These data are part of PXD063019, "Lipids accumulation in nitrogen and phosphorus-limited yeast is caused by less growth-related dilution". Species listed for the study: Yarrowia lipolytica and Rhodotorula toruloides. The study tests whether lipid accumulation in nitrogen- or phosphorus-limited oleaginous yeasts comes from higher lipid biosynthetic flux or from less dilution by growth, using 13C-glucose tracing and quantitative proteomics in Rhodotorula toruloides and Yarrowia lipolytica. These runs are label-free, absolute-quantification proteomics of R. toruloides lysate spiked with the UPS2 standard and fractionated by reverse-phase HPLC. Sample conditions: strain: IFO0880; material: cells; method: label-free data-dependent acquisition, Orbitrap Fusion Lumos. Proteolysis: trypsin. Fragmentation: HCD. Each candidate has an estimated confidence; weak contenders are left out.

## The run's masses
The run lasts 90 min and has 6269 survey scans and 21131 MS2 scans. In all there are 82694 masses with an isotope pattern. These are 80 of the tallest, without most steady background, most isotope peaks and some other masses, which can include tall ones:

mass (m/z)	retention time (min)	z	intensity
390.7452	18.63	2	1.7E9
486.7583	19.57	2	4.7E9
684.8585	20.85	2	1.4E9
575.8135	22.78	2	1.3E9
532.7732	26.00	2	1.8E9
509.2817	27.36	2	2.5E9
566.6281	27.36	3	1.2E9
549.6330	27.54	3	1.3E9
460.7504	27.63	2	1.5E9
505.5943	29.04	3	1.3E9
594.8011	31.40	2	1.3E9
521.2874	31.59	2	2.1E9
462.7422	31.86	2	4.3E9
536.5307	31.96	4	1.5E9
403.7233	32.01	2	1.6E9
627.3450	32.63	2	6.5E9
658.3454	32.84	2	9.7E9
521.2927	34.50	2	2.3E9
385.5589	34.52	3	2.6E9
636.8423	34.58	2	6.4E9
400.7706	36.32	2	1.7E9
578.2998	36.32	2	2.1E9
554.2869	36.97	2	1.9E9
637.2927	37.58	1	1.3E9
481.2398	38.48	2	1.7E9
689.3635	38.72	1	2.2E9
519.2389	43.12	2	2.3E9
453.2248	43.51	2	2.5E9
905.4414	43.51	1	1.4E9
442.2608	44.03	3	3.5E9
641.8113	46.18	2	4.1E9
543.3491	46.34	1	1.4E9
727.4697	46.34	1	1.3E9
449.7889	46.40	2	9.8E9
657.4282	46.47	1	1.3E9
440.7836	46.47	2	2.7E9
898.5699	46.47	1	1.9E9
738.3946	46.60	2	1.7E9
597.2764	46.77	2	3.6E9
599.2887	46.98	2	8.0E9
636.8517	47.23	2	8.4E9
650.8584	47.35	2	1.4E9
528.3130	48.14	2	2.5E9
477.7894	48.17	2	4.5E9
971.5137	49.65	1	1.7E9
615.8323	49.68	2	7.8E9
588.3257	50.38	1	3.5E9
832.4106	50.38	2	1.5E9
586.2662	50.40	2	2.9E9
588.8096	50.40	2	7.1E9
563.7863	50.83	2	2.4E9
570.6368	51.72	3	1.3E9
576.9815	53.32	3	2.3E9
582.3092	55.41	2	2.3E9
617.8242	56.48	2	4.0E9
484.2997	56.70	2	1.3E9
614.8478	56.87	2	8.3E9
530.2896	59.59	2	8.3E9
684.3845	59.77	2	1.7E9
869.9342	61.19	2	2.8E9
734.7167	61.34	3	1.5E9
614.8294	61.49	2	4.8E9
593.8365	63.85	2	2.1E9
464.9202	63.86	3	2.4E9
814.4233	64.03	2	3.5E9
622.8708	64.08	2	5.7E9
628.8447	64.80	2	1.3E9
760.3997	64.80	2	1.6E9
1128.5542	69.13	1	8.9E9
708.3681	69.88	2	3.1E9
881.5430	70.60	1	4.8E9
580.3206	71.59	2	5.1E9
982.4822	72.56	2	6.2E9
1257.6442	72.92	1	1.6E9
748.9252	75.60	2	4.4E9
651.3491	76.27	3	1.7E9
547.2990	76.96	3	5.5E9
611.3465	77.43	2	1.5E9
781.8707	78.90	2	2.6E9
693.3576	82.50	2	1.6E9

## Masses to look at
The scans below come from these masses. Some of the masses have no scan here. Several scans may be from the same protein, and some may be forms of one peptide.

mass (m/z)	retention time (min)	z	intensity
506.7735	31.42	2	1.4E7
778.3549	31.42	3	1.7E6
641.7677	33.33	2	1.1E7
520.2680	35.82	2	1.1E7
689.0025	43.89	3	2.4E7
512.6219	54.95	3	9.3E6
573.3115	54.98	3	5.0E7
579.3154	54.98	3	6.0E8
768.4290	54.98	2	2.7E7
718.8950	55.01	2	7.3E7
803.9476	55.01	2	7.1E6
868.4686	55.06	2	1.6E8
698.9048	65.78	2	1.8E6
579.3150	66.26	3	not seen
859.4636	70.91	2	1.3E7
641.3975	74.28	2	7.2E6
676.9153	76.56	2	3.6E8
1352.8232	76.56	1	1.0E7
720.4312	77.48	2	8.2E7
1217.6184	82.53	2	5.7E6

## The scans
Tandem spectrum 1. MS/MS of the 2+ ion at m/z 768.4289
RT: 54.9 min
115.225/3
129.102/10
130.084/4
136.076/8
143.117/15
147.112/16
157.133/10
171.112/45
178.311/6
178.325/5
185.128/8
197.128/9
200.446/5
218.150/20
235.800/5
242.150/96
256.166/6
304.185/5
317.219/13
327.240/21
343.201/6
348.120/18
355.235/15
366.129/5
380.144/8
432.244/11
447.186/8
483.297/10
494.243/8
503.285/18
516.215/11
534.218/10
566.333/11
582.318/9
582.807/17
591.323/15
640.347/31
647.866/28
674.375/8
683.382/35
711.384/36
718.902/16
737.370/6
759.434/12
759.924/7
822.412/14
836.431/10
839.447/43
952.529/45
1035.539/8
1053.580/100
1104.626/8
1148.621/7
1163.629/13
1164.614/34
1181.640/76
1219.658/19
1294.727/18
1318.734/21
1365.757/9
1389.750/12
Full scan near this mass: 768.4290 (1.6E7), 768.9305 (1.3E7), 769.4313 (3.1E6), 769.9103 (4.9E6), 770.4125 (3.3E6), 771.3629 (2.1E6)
Top hit: VAALQTLQAHADVAK, probability 99%
From: RHTO0S09e01420g1_1 (RHTO0S_09e01420g, A0A061B336)
Peaks accounted for: 1053.580 (y10); 242.150 (b3); 1181.640 (y11); 952.529 (y9); 171.112 (b2); 839.447 (y8); 711.384 (y7); 683.382 (y13(2+)); 1164.614 (y11-NH3); 640.347 (y6); 647.866 (y12(2+)); 327.240 (a4); 1318.734 (b13); 218.150 (y2); 1219.658 (b12); 1294.727 (y12); 503.285 (y5); 582.807 (y11-NH3(2+)); 147.112 (y1); 718.902 (y14(2+)); 143.117 (a2); 591.323 (y11(2+)); 355.235 (b4); 822.412 (y8-NH3); 317.219 (y3); 1163.629 (y11-H2O); 759.434 (parent-H2O(2+)); 1389.750 (b14); 566.333 (b6-H2O); 432.244 (y4); 157.133 (internal AL-CO); 483.297 (b5); 129.102 (y1-H2O); 1365.757 (y13); 582.318 (y11-H2O(2+)); 674.375 (y13-H2O(2+)); 185.128 (internal AL); 1104.626 (b11); 759.924 (parent-NH3(2+)); 343.201 (internal LQT); 256.166 (internal AAL); 130.084 (y1-NH3)

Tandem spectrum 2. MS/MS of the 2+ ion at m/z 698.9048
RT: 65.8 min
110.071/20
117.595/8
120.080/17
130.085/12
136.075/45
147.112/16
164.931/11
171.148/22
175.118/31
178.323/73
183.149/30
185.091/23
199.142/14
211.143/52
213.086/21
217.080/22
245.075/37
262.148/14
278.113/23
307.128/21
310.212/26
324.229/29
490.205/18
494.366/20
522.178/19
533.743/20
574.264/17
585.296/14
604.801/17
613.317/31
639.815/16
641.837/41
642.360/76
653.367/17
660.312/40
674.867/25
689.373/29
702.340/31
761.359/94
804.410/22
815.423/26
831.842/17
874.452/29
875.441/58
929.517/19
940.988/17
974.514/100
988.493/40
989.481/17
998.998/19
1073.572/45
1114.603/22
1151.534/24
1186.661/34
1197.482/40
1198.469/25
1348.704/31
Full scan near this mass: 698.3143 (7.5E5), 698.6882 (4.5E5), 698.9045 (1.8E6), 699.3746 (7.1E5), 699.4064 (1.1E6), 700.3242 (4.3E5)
Top hit: IPLVVADNVESIK, probability 99%
From: RHTO0S09e01420g1_1 (RHTO0S_09e01420g, A0A061B336)
Peaks accounted for: 974.514 (y9); 642.360 (y12(2+)); 875.441 (y8); 211.143 (b2); 1073.572 (y10); 1186.661 (y11); 183.149 (a2); 689.373 (y6); 324.229 (b3); 310.212 (internal PLV); 804.410 (y7); 147.112 (y1); 130.085 (y1-NH3)

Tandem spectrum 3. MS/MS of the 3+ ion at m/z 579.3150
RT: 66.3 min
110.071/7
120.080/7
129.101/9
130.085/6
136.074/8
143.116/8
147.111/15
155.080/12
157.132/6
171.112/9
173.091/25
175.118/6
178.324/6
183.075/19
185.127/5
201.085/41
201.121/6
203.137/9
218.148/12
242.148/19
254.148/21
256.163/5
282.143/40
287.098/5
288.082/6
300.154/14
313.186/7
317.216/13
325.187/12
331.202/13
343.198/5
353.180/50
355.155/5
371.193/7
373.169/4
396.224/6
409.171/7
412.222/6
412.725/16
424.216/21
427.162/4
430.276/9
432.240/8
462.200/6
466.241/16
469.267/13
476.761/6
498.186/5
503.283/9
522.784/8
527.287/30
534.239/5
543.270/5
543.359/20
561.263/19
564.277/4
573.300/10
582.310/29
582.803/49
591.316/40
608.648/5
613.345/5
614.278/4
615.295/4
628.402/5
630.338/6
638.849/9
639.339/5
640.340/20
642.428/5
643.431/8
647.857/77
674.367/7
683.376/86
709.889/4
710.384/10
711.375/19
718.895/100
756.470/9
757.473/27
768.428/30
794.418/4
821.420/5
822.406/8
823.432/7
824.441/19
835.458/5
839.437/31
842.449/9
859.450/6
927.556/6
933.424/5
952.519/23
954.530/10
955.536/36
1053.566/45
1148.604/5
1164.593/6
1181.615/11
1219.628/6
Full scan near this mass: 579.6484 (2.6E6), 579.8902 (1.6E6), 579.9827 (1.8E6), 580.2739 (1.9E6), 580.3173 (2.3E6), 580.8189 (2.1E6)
Relative to scan 1, the neutral mass is about 200.08 Da heavier. The peaks in common include that scan's y7, y8, y9, y10, y11, y11(2+), y12(2+) and y14(2+). Shifted by that mass: that scan's b2 to 371.193 (b4 here), b5 to 683.376 (b7 here).
Top hit: EAVAALQTLQAHADVAK, probability 99%
From: RHTO0S09e01420g1_1 (RHTO0S_09e01420g, A0A061B336)
Peaks accounted for: 718.895 (y14(2+)); 683.376 (b7); 647.857 (y12(2+)); 353.180 (b4-H2O); 582.803 (y11-NH3(2+)); 1053.566 (y10); 201.085 (b2); 282.143 (b3-H2O); 591.316 (y11(2+)); 839.437 (y8); 527.287 (y10(2+)); 768.428 (y15(2+)); 582.310 (y11-H2O(2+)); 173.091 (a2); 952.519 (y9); 424.216 (b5-H2O); 640.340 (y6); 242.148 (internal LQ); 711.375 (y7); 183.075 (b2-H2O); 147.111 (y1); 300.154 (b3); 317.216 (y3); 218.148 (y2); 1181.615 (y11); 710.384 (y14-NH3(2+)); 171.112 (internal AV); 129.101 (y1-H2O); 638.849 (y12-H2O(2+)); 503.283 (y5); 143.116 (internal AV-CO); 432.240 (y4); 822.406 (y8-NH3); 371.193 (b4); 674.367 (y13-H2O(2+)); 313.186 (internal ALQ); 110.071 (Imm-H); 1164.593 (y11-NH3); 157.132 (internal AL-CO); 130.085 (y1-NH3); 201.121 (y2-NH3); 476.761 (y9(2+)); 256.163 (internal AAL); 185.127 (internal AL); 639.339 (y12-NH3(2+)); 821.420 (y8-H2O); 343.198 (a4); 709.889 (y14-H2O(2+))

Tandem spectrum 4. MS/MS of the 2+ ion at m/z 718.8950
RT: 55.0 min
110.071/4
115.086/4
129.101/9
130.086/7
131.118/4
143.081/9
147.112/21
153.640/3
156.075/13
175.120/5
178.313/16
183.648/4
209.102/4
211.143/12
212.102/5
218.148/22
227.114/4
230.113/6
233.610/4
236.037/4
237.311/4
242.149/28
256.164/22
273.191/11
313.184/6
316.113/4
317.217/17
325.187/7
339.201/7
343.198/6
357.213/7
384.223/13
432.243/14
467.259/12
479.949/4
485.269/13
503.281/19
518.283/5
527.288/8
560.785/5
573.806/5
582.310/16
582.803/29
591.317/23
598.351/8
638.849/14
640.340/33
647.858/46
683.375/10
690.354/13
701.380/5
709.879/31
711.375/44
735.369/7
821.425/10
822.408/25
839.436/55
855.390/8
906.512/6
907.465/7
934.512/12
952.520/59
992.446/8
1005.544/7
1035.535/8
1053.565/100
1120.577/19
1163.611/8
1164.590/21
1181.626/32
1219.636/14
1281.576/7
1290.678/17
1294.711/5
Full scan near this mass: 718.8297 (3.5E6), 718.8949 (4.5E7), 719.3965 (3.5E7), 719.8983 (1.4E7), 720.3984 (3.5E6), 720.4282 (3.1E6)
Compared with scan 1, this peptide measures about 99.07 Da lighter. The two peak together, so the shorter may have broken off the longer in the ion source. The peaks in common include scan 1's y8, y9, y10, y11, y11(2+), y12, y12(2+) and y13(2+). Shifted by that mass: scan 1's b3 to 143.081 (b2 here), b4 to 256.164 (b3 here), b5 to 384.223 (b4 here), b11 to 1005.544 (b10 here), b12 to 1120.577 (b11 here).
Top hit: AALQTLQAHADVAK, probability 99%
From: RHTO0S09e01420g1_1 (RHTO0S_09e01420g, A0A061B336)
Peaks accounted for: 1053.565 (y10); 952.520 (y9); 839.436 (y8); 647.858 (y12(2+)); 711.375 (y7); 640.340 (y6); 1181.626 (y11); 709.879 (parent-H2O(2+)); 582.803 (y11-NH3(2+)); 242.149 (internal LQ); 822.408 (y8-NH3); 591.317 (y11(2+)); 256.164 (b3); 218.148 (y2); 1164.590 (y11-NH3); 147.112 (y1); 1120.577 (b11); 503.281 (y5); 1290.678 (b13); 317.217 (y3); 582.310 (y11-H2O(2+)); 432.243 (y4); 638.849 (y12-H2O(2+)); 1219.636 (b12); 485.269 (b5); 384.223 (b4); 934.512 (b9); 467.259 (b5-H2O); 683.375 (y13(2+)); 821.425 (y8-H2O); 143.081 (b2); 129.101 (y1-H2O); 1163.611 (y11-H2O); 598.351 (b6); 527.288 (y10(2+)); 325.187 (internal LQT-H2O); 130.086 (y1-NH3); 1005.544 (b10); 230.113 (internal QT); 343.198 (internal LQT); 313.184 (internal ALQ); 906.512 (a9); 518.283 (y10-H2O(2+)); 560.785 (b11(2+)); 212.102 (internal QT-H2O); 1294.711 (y12); 209.102 (internal AH); 110.071 (Imm-H); 115.086 (a2)

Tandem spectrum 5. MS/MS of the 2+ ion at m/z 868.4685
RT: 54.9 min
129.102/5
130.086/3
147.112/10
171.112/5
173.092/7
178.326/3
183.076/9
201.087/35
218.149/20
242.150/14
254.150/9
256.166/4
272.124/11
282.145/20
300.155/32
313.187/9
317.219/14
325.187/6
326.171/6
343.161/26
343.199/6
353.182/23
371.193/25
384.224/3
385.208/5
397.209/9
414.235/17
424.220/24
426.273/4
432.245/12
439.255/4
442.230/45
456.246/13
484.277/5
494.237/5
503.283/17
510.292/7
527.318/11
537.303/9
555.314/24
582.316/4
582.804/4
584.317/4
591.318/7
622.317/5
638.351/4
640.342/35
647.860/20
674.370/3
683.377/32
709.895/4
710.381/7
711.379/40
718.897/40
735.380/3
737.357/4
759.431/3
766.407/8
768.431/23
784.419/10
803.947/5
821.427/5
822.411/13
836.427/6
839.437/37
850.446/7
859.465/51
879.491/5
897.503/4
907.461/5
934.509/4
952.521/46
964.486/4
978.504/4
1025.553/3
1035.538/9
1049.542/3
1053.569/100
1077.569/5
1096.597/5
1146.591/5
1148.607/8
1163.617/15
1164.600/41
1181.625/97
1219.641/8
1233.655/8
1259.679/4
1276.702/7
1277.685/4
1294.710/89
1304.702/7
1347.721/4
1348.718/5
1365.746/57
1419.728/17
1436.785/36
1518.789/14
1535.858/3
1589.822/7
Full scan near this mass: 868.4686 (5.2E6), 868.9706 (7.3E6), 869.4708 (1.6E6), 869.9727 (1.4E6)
The same neutral mass as scan 3, in a different charge state, but 11 min earlier. Recurring here: scan 3's y8, y9, y10, y11, y11(2+), y12(2+), y14(2+) and y15(2+).
Top hit: EAVAALQTLQAHADVAK, probability 99%
From: RHTO0S09e01420g1_1 (RHTO0S_09e01420g, A0A061B336)
Peaks accounted for: 1053.569 (y10); 1181.625 (y11); 1294.710 (y12); 1365.746 (y13); 859.465 (parent-H2O(2+)); 952.521 (y9); 442.230 (b5); 1164.600 (y11-NH3); 718.897 (y14(2+)); 711.379 (y7); 839.437 (y8); 1436.785 (y14); 640.342 (y6); 201.087 (b2); 300.155 (b3); 683.377 (b7); 371.193 (b4); 424.220 (b5-H2O); 555.314 (b6); 768.431 (y15(2+)); 353.182 (b4-H2O); 647.860 (y12(2+)); 218.149 (y2); 282.145 (b3-H2O); 503.283 (y5); 414.235 (y4-H2O); 1419.728 (b14); 1163.617 (y11-H2O); 317.219 (y3); 1518.789 (b15); 242.150 (internal LQ); 822.411 (y8-NH3); 432.245 (y4); 527.318 (a6); 147.112 (y1); 784.419 (b8); 183.076 (b2-H2O); 537.303 (b6-H2O); 313.187 (internal ALQ); 1233.655 (b12); 766.407 (b8-H2O); 1589.822 (b16); 1276.702 (y12-H2O); 710.381 (y14-NH3(2+)); 173.092 (a2); 591.318 (y11(2+)); 1304.702 (b13); 343.199 (a4); 821.427 (y8-H2O); 171.112 (internal AV); 1096.597 (b11); 879.491 (b9-H2O); 1348.718 (y13-NH3); 129.102 (y1-H2O); 803.947 (y16(2+)); 709.895 (y14-H2O(2+)); 582.804 (y11-NH3(2+)); 1277.685 (y12-NH3); 897.503 (b9); 582.316 (y11-H2O(2+)); 256.166 (internal AAL); 934.509 (y9-H2O); 384.224 (internal AALQ); 1535.858 (y15); 759.431 (y15-H2O(2+)); 1025.553 (b10); 674.370 (y13-H2O(2+)); 130.086 (y1-NH3)

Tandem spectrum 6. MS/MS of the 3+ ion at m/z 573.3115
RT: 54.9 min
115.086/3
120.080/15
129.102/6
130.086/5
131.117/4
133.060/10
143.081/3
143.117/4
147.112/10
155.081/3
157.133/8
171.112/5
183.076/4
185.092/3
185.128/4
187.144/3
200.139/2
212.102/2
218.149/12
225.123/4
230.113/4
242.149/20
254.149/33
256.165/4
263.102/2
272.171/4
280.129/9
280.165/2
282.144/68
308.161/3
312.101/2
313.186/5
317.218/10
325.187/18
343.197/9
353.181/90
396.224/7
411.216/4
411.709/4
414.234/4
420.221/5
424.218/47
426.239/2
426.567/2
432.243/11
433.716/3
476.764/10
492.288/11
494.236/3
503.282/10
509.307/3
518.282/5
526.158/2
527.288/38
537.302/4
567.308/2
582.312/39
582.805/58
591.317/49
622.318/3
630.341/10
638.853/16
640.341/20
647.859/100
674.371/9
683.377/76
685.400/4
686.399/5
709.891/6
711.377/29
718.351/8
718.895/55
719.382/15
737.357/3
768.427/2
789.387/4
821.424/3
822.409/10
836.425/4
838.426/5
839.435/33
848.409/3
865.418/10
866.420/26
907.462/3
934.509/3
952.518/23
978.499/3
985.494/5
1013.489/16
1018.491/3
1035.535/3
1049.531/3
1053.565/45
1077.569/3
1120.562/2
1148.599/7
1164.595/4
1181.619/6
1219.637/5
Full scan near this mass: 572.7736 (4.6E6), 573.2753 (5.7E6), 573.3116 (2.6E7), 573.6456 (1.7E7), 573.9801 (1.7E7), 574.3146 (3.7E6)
Against scan 5, the neutral mass is about 18.01 Da lighter. Recurring here: that scan's y8, y9, y10, y11, y11(2+), y12(2+), y14(2+) and y15(2+). Moved by the same mass: scan 5's b2 to 183.076, b3 to 282.144, b4 to 353.181, b5 to 424.218, b6 to 537.302.
Top hit: [-18.0106]-EAVAALQTLQAHADVAK, probability 75%
From: RHTO0S09e01420g1_1 (RHTO0S_09e01420g, A0A061B336), if the peptide is right
Peaks accounted for: 647.859 (y12(2+)); 353.181 (b4); 683.377 (y13(2+)); 282.144 (b3); 582.805 (y11-NH3(2+)); 718.895 (y14(2+)); 591.317 (y11(2+)); 424.218 (b5); 1053.565 (y10); 582.312 (y11-H2O(2+)); 527.288 (y10(2+)); 839.435 (y8); 254.149 (a3); 711.377 (y7); 952.518 (y9); 242.149 (internal LQ); 640.341 (y6); 325.187 (a4); 638.853 (y12-H2O(2+)); 218.149 (y2); 432.243 (y4); 147.112 (y1); 822.409 (y8-NH3); 317.218 (y3); 476.764 (y9(2+)); 503.282 (y5); 343.197 (internal LQT); 674.371 (y13-H2O(2+)); 157.133 (internal AL-CO); 396.224 (a5); 129.102 (y1-H2O); 1181.619 (y11); 709.891 (y14-H2O(2+)); 171.112 (internal AV); 420.221 (y8(2+)); 313.186 (internal ALQ); 518.282 (y10-H2O(2+)); 130.086 (y1-NH3); 1164.595 (y11-NH3); 411.709 (y8-NH3(2+)); 411.216 (y8-H2O(2+)); 230.113 (internal QT); 414.234 (y4-H2O); 537.302 (b6); 185.128 (internal AL); 143.117 (internal AV-CO); 183.076 (b2); 256.165 (internal AAL); 509.307 (a6); 115.086 (internal AA-CO); 821.424 (y8-H2O); 934.509 (y9-H2O); 155.081 (a2); 143.081 (internal AA); 212.102 (internal QT-H2O); 768.427 (y15(2+)); 567.308 (parent-H2O(3+)); 200.139 (y2-H2O)

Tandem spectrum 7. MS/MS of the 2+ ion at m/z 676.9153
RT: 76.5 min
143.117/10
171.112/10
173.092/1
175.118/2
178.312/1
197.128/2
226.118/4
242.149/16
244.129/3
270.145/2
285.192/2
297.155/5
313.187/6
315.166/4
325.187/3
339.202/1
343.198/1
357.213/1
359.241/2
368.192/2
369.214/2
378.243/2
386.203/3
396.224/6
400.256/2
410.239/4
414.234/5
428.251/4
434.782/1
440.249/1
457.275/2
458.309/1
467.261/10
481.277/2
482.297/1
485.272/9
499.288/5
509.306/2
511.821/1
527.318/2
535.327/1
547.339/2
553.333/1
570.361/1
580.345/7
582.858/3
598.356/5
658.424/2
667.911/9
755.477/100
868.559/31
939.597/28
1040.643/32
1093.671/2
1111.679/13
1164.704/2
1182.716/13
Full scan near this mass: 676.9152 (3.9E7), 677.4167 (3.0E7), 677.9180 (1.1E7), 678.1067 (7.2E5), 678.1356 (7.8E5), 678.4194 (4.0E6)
Top hit: AVAATALPSLVLAR, probability 99%
From: RHTO0S09e01420g1_1 (RHTO0S_09e01420g, A0A061B336)
Peaks accounted for: 755.477 (y7); 1040.643 (y10); 868.559 (y8); 939.597 (y9); 242.149 (b3); 1111.679 (y11); 1182.716 (y12); 171.112 (b2); 467.261 (b6-H2O); 143.117 (a2); 485.272 (b6); 667.911 (parent-H2O(2+)); 580.345 (b7-H2O); 396.224 (b5-H2O); 313.187 (b4); 598.356 (b7); 414.234 (b5); 315.166 (internal AATA); 226.118 (internal AAT-H2O); 582.858 (y12-H2O(2+)); 244.129 (internal AAT); 547.339 (y11-H2O(2+)); 1164.704 (y12-H2O); 285.192 (a4); 658.424 (y6); 378.243 (y7(2+)); 359.241 (y3); 175.118 (y1); 369.214 (internal ALPS); 457.275 (a6); 1093.671 (y11-H2O); 357.213 (internal ATAL); 458.309 (y4); 173.092 (internal AT); 570.361 (a7); 434.782 (y8(2+)); 511.821 (y10-H2O(2+)); 343.198 (internal VAAT)

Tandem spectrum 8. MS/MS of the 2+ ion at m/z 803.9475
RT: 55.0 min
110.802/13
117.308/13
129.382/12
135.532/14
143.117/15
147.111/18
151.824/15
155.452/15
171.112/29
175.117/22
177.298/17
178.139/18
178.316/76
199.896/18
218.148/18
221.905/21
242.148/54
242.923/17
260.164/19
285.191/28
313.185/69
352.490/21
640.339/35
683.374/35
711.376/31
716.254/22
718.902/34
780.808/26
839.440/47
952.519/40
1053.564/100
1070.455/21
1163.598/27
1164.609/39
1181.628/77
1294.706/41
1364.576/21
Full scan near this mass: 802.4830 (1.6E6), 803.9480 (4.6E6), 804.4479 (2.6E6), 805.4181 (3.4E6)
Compared with scan 1, this peptide measures about 71.04 Da heavier. The two peak together, so the shorter may have broken off the longer in the ion source. Shared peaks include scan 1's y7, y8, y9, y10, y11, y12, y13(2+) and y14(2+). Moved by the same mass: that scan's b2 to 242.148 (b3 here), b3 to 313.185 (b4 here).
Top hit: AVAALQTLQAHADVAK, probability 99%
From: RHTO0S09e01420g1_1 (RHTO0S_09e01420g, A0A061B336)
Peaks accounted for: 1053.564 (y10); 1181.628 (y11); 313.185 (b4); 242.148 (b3); 839.440 (y8); 1294.706 (y12); 952.519 (y9); 1164.609 (y11-NH3); 683.374 (y13(2+)); 640.339 (y6); 718.902 (y14(2+)); 711.376 (y7); 171.112 (b2); 285.191 (a4); 1163.598 (y11-H2O); 218.148 (y2); 147.111 (y1); 143.117 (a2)

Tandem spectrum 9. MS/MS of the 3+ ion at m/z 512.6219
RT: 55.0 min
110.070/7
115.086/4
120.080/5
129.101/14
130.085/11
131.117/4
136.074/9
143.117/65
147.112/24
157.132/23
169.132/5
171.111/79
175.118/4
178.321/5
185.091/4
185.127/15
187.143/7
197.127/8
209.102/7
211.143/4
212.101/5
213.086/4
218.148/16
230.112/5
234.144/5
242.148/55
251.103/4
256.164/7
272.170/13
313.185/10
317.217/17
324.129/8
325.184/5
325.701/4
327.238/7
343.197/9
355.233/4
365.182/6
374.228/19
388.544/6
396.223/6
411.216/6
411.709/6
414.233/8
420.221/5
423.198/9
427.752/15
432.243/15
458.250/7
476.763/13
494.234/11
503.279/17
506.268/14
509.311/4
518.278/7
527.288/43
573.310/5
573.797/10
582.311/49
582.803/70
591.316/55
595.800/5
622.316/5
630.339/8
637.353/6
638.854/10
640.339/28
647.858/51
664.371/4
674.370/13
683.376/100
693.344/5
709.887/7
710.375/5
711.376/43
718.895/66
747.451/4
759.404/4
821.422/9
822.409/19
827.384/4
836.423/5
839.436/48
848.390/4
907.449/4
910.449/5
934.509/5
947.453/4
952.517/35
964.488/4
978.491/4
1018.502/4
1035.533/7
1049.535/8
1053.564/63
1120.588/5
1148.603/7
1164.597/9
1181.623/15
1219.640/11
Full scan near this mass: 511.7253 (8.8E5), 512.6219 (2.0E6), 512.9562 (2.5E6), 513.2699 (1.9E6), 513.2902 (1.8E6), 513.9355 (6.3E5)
Same neutral mass as scan 1, at another charge and at about the same time. The peaks in common include that scan's y8, y9, y10, y11, y11(2+), y12(2+), y13(2+) and y14(2+).
Top hit: VAALQTLQAHADVAK, probability 99%
From: RHTO0S09e01420g1_1 (RHTO0S_09e01420g, A0A061B336)
Peaks accounted for: 683.376 (y13(2+)); 171.111 (b2); 582.803 (y11-NH3(2+)); 718.895 (y14(2+)); 143.117 (a2); 1053.564 (y10); 591.316 (y11(2+)); 242.148 (b3); 647.858 (y12(2+)); 582.311 (y11-H2O(2+)); 839.436 (y8); 527.288 (y10(2+)); 711.376 (y7); 952.517 (y9); 640.339 (y6); 147.112 (y1); 157.132 (internal AL-CO); 822.409 (y8-NH3); 503.279 (y5); 317.217 (y3); 218.148 (y2); 185.127 (internal AL); 1181.623 (y11); 432.243 (y4); 129.101 (y1-H2O); 674.370 (y13-H2O(2+)); 476.763 (y9(2+)); 1219.640 (b12); 130.085 (y1-NH3); 313.185 (internal ALQ); 638.854 (y12-H2O(2+)); 821.422 (y8-H2O); 1164.597 (y11-NH3); 343.197 (internal LQT); 423.198 (internal HADV); 324.129 (internal HAD); 414.233 (y4-H2O); 327.238 (a4); 256.164 (internal AAL); 709.887 (y14-H2O(2+)); 518.278 (y10-H2O(2+)); 209.102 (internal AH); 110.070 (Imm-H); 411.709 (y8-NH3(2+)); 411.216 (y8-H2O(2+)); 934.509 (y9-H2O); 325.184 (internal LQT-H2O); 710.375 (y14-NH3(2+)); 420.221 (y8(2+)); 212.101 (internal QT-H2O); 230.112 (internal QT); 355.233 (b4)

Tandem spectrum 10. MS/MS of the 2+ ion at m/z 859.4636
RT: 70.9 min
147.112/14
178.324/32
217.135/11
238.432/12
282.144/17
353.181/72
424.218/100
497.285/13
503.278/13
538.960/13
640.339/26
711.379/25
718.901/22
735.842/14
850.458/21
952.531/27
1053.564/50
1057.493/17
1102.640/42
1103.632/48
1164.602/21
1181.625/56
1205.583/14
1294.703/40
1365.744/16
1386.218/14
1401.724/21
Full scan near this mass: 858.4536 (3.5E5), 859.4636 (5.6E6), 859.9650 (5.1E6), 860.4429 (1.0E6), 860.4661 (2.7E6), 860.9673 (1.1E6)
Compared with scan 5, this peptide measures about 18.01 Da lighter. Recurring here: scan 5's y6, y7, y9, y10, y11, y12, y13 and y14(2+). Shifted by that mass: scan 5's b3 to 282.144, b4 to 353.181, b5 to 424.218, b14 to 1401.724.
Top hit: [-18.0106]-EAVAALQTLQAHADVAK, probability 75%
From: RHTO0S09e01420g1_1 (RHTO0S_09e01420g, A0A061B336), if the peptide is right
Peaks accounted for: 424.218 (b5); 353.181 (b4); 1181.625 (y11); 1053.564 (y10); 1294.703 (y12); 952.531 (y9); 640.339 (y6); 711.379 (y7); 718.901 (y14(2+)); 850.458 (parent-H2O(2+)); 1164.602 (y11-NH3); 1401.724 (b14); 282.144 (b3); 1365.744 (y13); 147.112 (y1); 503.278 (y5)

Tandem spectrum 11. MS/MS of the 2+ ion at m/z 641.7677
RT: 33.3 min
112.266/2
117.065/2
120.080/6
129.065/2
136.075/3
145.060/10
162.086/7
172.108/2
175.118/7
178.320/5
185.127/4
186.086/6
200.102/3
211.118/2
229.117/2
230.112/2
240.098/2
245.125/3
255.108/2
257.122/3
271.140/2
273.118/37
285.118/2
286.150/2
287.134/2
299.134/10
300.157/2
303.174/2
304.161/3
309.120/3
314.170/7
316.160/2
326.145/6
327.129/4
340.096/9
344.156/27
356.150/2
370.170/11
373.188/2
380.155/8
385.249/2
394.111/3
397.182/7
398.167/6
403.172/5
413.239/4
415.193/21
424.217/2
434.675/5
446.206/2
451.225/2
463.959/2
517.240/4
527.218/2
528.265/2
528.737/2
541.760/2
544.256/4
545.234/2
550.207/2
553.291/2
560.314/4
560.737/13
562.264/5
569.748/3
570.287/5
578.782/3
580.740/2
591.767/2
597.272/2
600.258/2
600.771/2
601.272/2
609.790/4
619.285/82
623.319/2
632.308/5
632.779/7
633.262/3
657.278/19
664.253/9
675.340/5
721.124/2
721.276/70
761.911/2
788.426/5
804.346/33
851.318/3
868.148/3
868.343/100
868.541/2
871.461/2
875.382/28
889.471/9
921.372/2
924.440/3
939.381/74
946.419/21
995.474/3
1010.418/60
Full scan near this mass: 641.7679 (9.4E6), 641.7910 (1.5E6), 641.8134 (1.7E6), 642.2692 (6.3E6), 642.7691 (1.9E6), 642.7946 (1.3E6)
Top hit: SGQAAFGNM[+15.9949]C[+125.0477]R, probability 99%
From: RHTO0S09e01420g1_1 (RHTO0S_09e01420g, A0A061B336)
Peaks accounted for: 868.343 (y6); 619.285 (b7); 939.381 (y7); 721.276 (y5); 1010.418 (y8); 273.118 (b3); 804.346 (y6-CH4SO); 875.382 (y7-CH4SO); 344.156 (b4); 946.419 (y8-CH4SO); 415.193 (b5); 657.278 (y5-CH4SO); 145.060 (b2); 664.253 (y4); 397.182 (b5-H2O); 175.118 (y1); 398.167 (b5-NH3); 120.080 (Imm-F); 326.145 (b4-H2O); 186.086 (internal GQ); 562.264 (b6); 434.675 (y6(2+)); 403.172 (y2); 544.256 (b6-H2O); 327.129 (b4-NH3); 200.102 (internal QA); 257.122 (internal GQA); 245.125 (a3); 569.748 (y9(2+)); 633.262 (parent-NH3(2+)); 851.318 (y6-NH3); 255.108 (b3-H2O); 550.207 (y3); 316.160 (a4); 271.140 (internal QAA); 545.234 (b6-NH3); 600.258 (y4-CH4SO); 601.272 (b7-H2O); 117.065 (a2); 172.108 (internal QA-CO)

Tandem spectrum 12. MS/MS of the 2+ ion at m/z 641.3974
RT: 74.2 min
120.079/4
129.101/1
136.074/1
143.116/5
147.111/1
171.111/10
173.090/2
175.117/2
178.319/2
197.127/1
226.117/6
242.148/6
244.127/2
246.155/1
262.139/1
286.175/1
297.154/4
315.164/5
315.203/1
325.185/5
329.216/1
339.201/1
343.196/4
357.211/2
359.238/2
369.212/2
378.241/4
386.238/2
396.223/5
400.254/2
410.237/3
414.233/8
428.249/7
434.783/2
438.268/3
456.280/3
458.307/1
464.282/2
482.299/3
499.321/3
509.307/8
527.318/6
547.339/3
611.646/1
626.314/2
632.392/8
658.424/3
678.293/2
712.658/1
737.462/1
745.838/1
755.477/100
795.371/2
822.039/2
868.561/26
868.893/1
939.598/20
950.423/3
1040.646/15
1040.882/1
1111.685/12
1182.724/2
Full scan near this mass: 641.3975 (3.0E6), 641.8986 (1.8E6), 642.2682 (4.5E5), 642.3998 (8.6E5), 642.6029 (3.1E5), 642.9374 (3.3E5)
Against scan 7, the neutral mass is about 71.04 Da lighter. Recurring here: that scan's y7, y7(2+), y8, y8(2+), y9, y10, y11 and y12. Moved by the same mass: scan 7's b3 to 171.111 (b2 here), b4 to 242.148 (b3 here), b5 to 343.196 (b4 here), b6 to 414.233 (b5 here), b7 to 527.318 (b6 here).
Top hit: VAATALPSLVLAR, probability 99%
From: RHTO0S09e01420g1_1 (RHTO0S_09e01420g, A0A061B336)
Peaks accounted for: 755.477 (y7); 868.561 (y8); 939.598 (y9); 1040.646 (y10); 1111.685 (y11); 171.111 (b2); 509.307 (b6-H2O); 414.233 (b5); 632.392 (parent-H2O(2+)); 242.148 (b3); 527.318 (b6); 226.117 (internal AAT-H2O); 396.223 (b5-H2O); 315.164 (internal AATA); 143.116 (a2); 325.185 (b4-H2O); 343.196 (b4); 378.241 (y7(2+)); 547.339 (y11-H2O(2+)); 499.321 (a6); 658.424 (y6); 244.127 (internal AAT); 173.090 (internal AT); 386.238 (a5); 357.211 (internal ATAL); 1182.724 (y12); 359.238 (y3); 434.783 (y8(2+)); 175.117 (y1); 369.212 (internal ALPS); 286.175 (internal TAL); 246.155 (y2); 315.203 (a4); 737.462 (y7-H2O); 458.307 (y4)

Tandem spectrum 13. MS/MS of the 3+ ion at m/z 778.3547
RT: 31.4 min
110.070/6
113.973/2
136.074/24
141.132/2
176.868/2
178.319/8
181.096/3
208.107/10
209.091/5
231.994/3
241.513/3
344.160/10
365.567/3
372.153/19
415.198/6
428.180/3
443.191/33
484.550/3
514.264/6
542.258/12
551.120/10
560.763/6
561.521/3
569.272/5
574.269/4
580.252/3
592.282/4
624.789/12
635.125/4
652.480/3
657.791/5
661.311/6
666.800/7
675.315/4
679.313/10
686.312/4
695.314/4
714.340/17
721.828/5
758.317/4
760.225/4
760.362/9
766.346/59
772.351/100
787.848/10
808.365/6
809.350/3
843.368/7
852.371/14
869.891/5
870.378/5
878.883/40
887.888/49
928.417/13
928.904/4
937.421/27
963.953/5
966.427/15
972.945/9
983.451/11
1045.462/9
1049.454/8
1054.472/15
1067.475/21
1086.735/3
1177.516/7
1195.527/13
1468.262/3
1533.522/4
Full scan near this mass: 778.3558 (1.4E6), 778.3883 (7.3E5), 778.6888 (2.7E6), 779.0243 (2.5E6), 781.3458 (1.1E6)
Top hit: QPYAVAENAGHQTSAESW[+15.9949]GTGR, probability 70%
From: RHTO0S09e01420g1_1 (RHTO0S_09e01420g, A0A061B336), if the peptide is right
Peaks accounted for: 772.351 (parent-H2O(3+)); 887.888 (y17(2+)); 878.883 (y17-H2O(2+)); 443.191 (b4-NH3); 937.421 (y18(2+)); 136.074 (Imm-Y); 1067.475 (y10); 372.153 (b3-NH3); 966.427 (y9); 1054.472 (y20(2+)); 852.371 (y16(2+)); 1195.527 (y11); 928.417 (y18-H2O(2+)); 542.258 (b5-NH3); 624.789 (b12-H2O(2+)); 983.451 (b10-H2O); 208.107 (b2-H2O); 679.313 (y6); 787.848 (y15(2+)); 972.945 (y19(2+)); 1045.462 (y20-H2O(2+)); 1049.454 (y10-H2O); 666.800 (y12(2+)); 1177.516 (y11-H2O); 843.368 (y16-H2O(2+)); 808.365 (y7); 560.763 (b11-H2O(2+)); 661.311 (y6-H2O); 110.070 (Imm-H); 209.091 (b2-NH3); 721.828 (y14-H2O(2+)); 657.791 (y12-H2O(2+)); 592.282 (y5); 675.315 (b13-H2O(2+)); 695.314 (y13(2+)); 574.269 (y5-H2O); 686.312 (y13-H2O(2+)); 928.904 (y18-NH3(2+))

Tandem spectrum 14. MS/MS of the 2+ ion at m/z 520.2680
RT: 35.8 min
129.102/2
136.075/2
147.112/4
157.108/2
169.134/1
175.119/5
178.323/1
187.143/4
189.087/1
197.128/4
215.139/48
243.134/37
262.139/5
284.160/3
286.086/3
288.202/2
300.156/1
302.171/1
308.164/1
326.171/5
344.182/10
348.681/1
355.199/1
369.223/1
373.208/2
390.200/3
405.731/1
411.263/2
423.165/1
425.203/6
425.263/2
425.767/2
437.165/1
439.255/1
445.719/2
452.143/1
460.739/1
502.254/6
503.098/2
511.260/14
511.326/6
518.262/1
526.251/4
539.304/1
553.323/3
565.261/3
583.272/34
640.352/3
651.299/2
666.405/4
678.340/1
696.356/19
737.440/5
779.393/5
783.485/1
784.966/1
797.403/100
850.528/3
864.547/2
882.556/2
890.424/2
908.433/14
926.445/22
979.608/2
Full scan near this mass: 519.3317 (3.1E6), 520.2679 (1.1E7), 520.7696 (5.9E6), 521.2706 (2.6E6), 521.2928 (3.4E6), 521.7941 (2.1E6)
Top hit: LETLGTYDK, probability 99%
From: Peptidase family M1-domain containing protein (AAT19DRAFT_11011, A0A2S9ZYN5)
Peaks accounted for: 797.403 (y7); 215.139 (a2); 243.134 (b2); 583.272 (y5); 926.445 (y8); 696.356 (y6); 511.260 (parent-H2O(2+)); 908.433 (y8-H2O); 344.182 (b3); 425.203 (y3); 326.171 (b3-H2O); 779.393 (y7-H2O); 262.139 (y2); 526.251 (y4); 147.112 (y1); 565.261 (y5-H2O); 390.200 (y7-H2O(2+)); 373.208 (internal TLGT); 136.075 (Imm-Y); 129.102 (y1-H2O); 437.165 (internal GTYD); 439.255 (b4-H2O); 678.340 (y6-H2O); 348.681 (y6(2+))

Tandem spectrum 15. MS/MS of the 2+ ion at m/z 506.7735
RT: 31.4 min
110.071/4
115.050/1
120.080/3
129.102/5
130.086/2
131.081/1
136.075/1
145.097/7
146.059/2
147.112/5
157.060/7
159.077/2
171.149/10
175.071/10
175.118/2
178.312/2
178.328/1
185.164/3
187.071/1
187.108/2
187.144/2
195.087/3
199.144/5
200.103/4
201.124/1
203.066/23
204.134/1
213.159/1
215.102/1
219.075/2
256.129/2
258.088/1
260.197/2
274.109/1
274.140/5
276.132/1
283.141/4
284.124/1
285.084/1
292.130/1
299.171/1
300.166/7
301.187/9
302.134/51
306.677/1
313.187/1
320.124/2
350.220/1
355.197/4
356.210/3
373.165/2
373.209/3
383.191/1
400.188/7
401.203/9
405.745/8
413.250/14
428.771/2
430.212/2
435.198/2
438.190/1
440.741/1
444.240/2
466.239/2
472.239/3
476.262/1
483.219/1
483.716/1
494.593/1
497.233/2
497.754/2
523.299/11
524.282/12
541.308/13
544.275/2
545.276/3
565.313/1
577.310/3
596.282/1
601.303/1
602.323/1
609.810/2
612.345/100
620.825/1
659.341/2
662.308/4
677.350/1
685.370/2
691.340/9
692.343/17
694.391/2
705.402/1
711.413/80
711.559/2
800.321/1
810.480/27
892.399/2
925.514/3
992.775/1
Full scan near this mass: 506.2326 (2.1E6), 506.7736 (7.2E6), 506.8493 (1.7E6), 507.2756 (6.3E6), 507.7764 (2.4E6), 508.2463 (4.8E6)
Top hit: SDVVAQIH[+15.9949]K, probability 90%
From: RHTO0S09e01420g1_1 (RHTO0S_09e01420g, A0A061B336)
Peaks accounted for: 612.345 (y5); 711.413 (y6); 302.134 (b3); 810.480 (y7); 203.066 (b2); 413.250 (y3); 541.308 (y4); 524.282 (y4-NH3); 523.299 (y4-H2O); 175.071 (a2); 171.149 (internal VV-CO); 401.203 (b4); 405.745 (y7(2+)); 300.166 (y2); 199.144 (internal VV); 147.112 (y1); 129.102 (y1-H2O); 274.140 (a3); 283.141 (y2-NH3); 110.071 (Imm-H); 200.103 (internal AQ); 472.239 (b5); 925.514 (y8); 356.210 (y6(2+)); 373.209 (a4); 466.239 (internal AQIH[+15.9949]); 130.086 (y1-NH3); 187.108 (internal DV-CO); 694.391 (y6-NH3); 299.171 (internal VAQ); 313.187 (internal AQI); 215.102 (internal DV); 383.191 (b4-H2O); 284.124 (b3-H2O); 306.677 (y5(2+))

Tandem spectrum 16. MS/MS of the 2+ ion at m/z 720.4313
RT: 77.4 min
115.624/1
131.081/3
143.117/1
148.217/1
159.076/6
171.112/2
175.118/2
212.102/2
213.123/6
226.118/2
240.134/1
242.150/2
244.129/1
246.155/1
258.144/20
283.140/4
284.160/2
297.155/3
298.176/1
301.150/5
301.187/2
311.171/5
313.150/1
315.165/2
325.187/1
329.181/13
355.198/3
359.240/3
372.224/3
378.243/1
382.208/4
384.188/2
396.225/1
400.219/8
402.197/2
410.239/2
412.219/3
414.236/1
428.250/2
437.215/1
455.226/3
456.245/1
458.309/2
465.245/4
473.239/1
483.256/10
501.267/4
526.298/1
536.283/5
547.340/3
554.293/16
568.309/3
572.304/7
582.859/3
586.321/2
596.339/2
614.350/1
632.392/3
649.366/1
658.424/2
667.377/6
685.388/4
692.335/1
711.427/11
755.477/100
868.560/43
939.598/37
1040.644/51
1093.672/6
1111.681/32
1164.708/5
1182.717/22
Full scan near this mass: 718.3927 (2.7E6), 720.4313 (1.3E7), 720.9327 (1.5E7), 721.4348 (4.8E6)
Compared with scan 7, the neutral mass is about 87.03 Da heavier. Recurring here: that scan's y6, y7, y7(2+), y8, y9, y10, y11 and y12. Shifted by that mass: scan 7's b2 to 258.144 (b3 here), b3 to 329.181 (b4 here), b4 to 400.219 (b5 here), b5 to 501.267 (b6 here), b6 to 572.304 (b7 here).
Top hit: SAVAATALPSLVLAR, probability 99%
From: RHTO0S09e01420g1_1 (RHTO0S_09e01420g, A0A061B336)
Peaks accounted for: 755.477 (y7); 1040.644 (y10); 868.560 (y8); 939.598 (y9); 1111.681 (y11); 1182.717 (y12); 258.144 (b3); 554.293 (b7-H2O); 329.181 (b4); 711.427 (parent-H2O(2+)); 483.256 (b6-H2O); 400.219 (b5); 572.304 (b7); 159.076 (b2); 1093.672 (y11-H2O); 667.377 (b8-H2O); 1164.708 (y12-H2O); 311.171 (b4-H2O); 501.267 (b6); 685.388 (b8); 382.208 (b5-H2O); 372.224 (a5); 582.859 (y12-H2O(2+)); 547.340 (y11-H2O(2+)); 632.392 (y13-H2O(2+)); 131.081 (a2); 359.240 (y3); 175.118 (y1); 301.187 (a4); 658.424 (y6); 226.118 (internal AAT-H2O); 171.112 (internal AV); 242.150 (internal AVA); 315.165 (internal AATA); 458.309 (y4); 240.134 (b3-H2O); 246.155 (y2); 244.129 (internal AAT); 378.243 (y7(2+)); 143.117 (internal AV-CO); 298.176 (internal LPS)

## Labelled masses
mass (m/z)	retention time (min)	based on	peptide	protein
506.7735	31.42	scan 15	SDVVAQIH[+15.9949]K	RHTO0S09e01420g1_1 (A0A061B336)
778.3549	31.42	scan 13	QPYAVAENAGHQTSAESW[+15.9949]GTGR (uncertain)	RHTO0S09e01420g1_1 (A0A061B336), if the peptide is right
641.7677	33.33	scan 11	SGQAAFGNM[+15.9949]C[+125.0477]R	RHTO0S09e01420g1_1 (A0A061B336)
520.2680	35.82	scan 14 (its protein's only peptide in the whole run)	LETLGTYDK	Peptidase family M1-domain containing protein (A0A2S9ZYN5) (rests on one peptide)
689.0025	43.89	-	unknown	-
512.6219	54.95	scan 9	VAALQTLQAHADVAK	RHTO0S09e01420g1_1 (A0A061B336)
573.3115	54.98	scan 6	[-18.0106]-EAVAALQTLQAHADVAK (uncertain)	RHTO0S09e01420g1_1 (A0A061B336), if the peptide is right
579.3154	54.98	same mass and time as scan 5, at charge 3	EAVAALQTLQAHADVAK	RHTO0S09e01420g1_1 (A0A061B336)
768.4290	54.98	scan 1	VAALQTLQAHADVAK	RHTO0S09e01420g1_1 (A0A061B336)
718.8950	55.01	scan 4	AALQTLQAHADVAK	RHTO0S09e01420g1_1 (A0A061B336)
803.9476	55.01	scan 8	AVAALQTLQAHADVAK	RHTO0S09e01420g1_1 (A0A061B336)
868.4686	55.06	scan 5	EAVAALQTLQAHADVAK	RHTO0S09e01420g1_1 (A0A061B336)
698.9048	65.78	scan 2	IPLVVADNVESIK	RHTO0S09e01420g1_1 (A0A061B336)
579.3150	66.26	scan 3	EAVAALQTLQAHADVAK	RHTO0S09e01420g1_1 (A0A061B336)
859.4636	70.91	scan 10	[-18.0106]-EAVAALQTLQAHADVAK (uncertain)	RHTO0S09e01420g1_1 (A0A061B336), if the peptide is right
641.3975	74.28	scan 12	VAATALPSLVLAR	RHTO0S09e01420g1_1 (A0A061B336)
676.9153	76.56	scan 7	AVAATALPSLVLAR	RHTO0S09e01420g1_1 (A0A061B336)
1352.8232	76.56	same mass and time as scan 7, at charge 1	AVAATALPSLVLAR	RHTO0S09e01420g1_1 (A0A061B336)
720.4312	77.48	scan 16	SAVAATALPSLVLAR	RHTO0S09e01420g1_1 (A0A061B336)
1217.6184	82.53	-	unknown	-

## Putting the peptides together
- Scans 1, 2, 3, 4, 5, 7, 8, 9, 11, 12, 15 and 16: 10 peptides of RHTO0S09e01420g1_1 (RHTO0S_09e01420g, A0A061B336). These scans cover residues 32-40, 85-95, 124-138, 148-160 and 164-180 of its 373 residues. Scans 6, 10 and 13 may belong here too.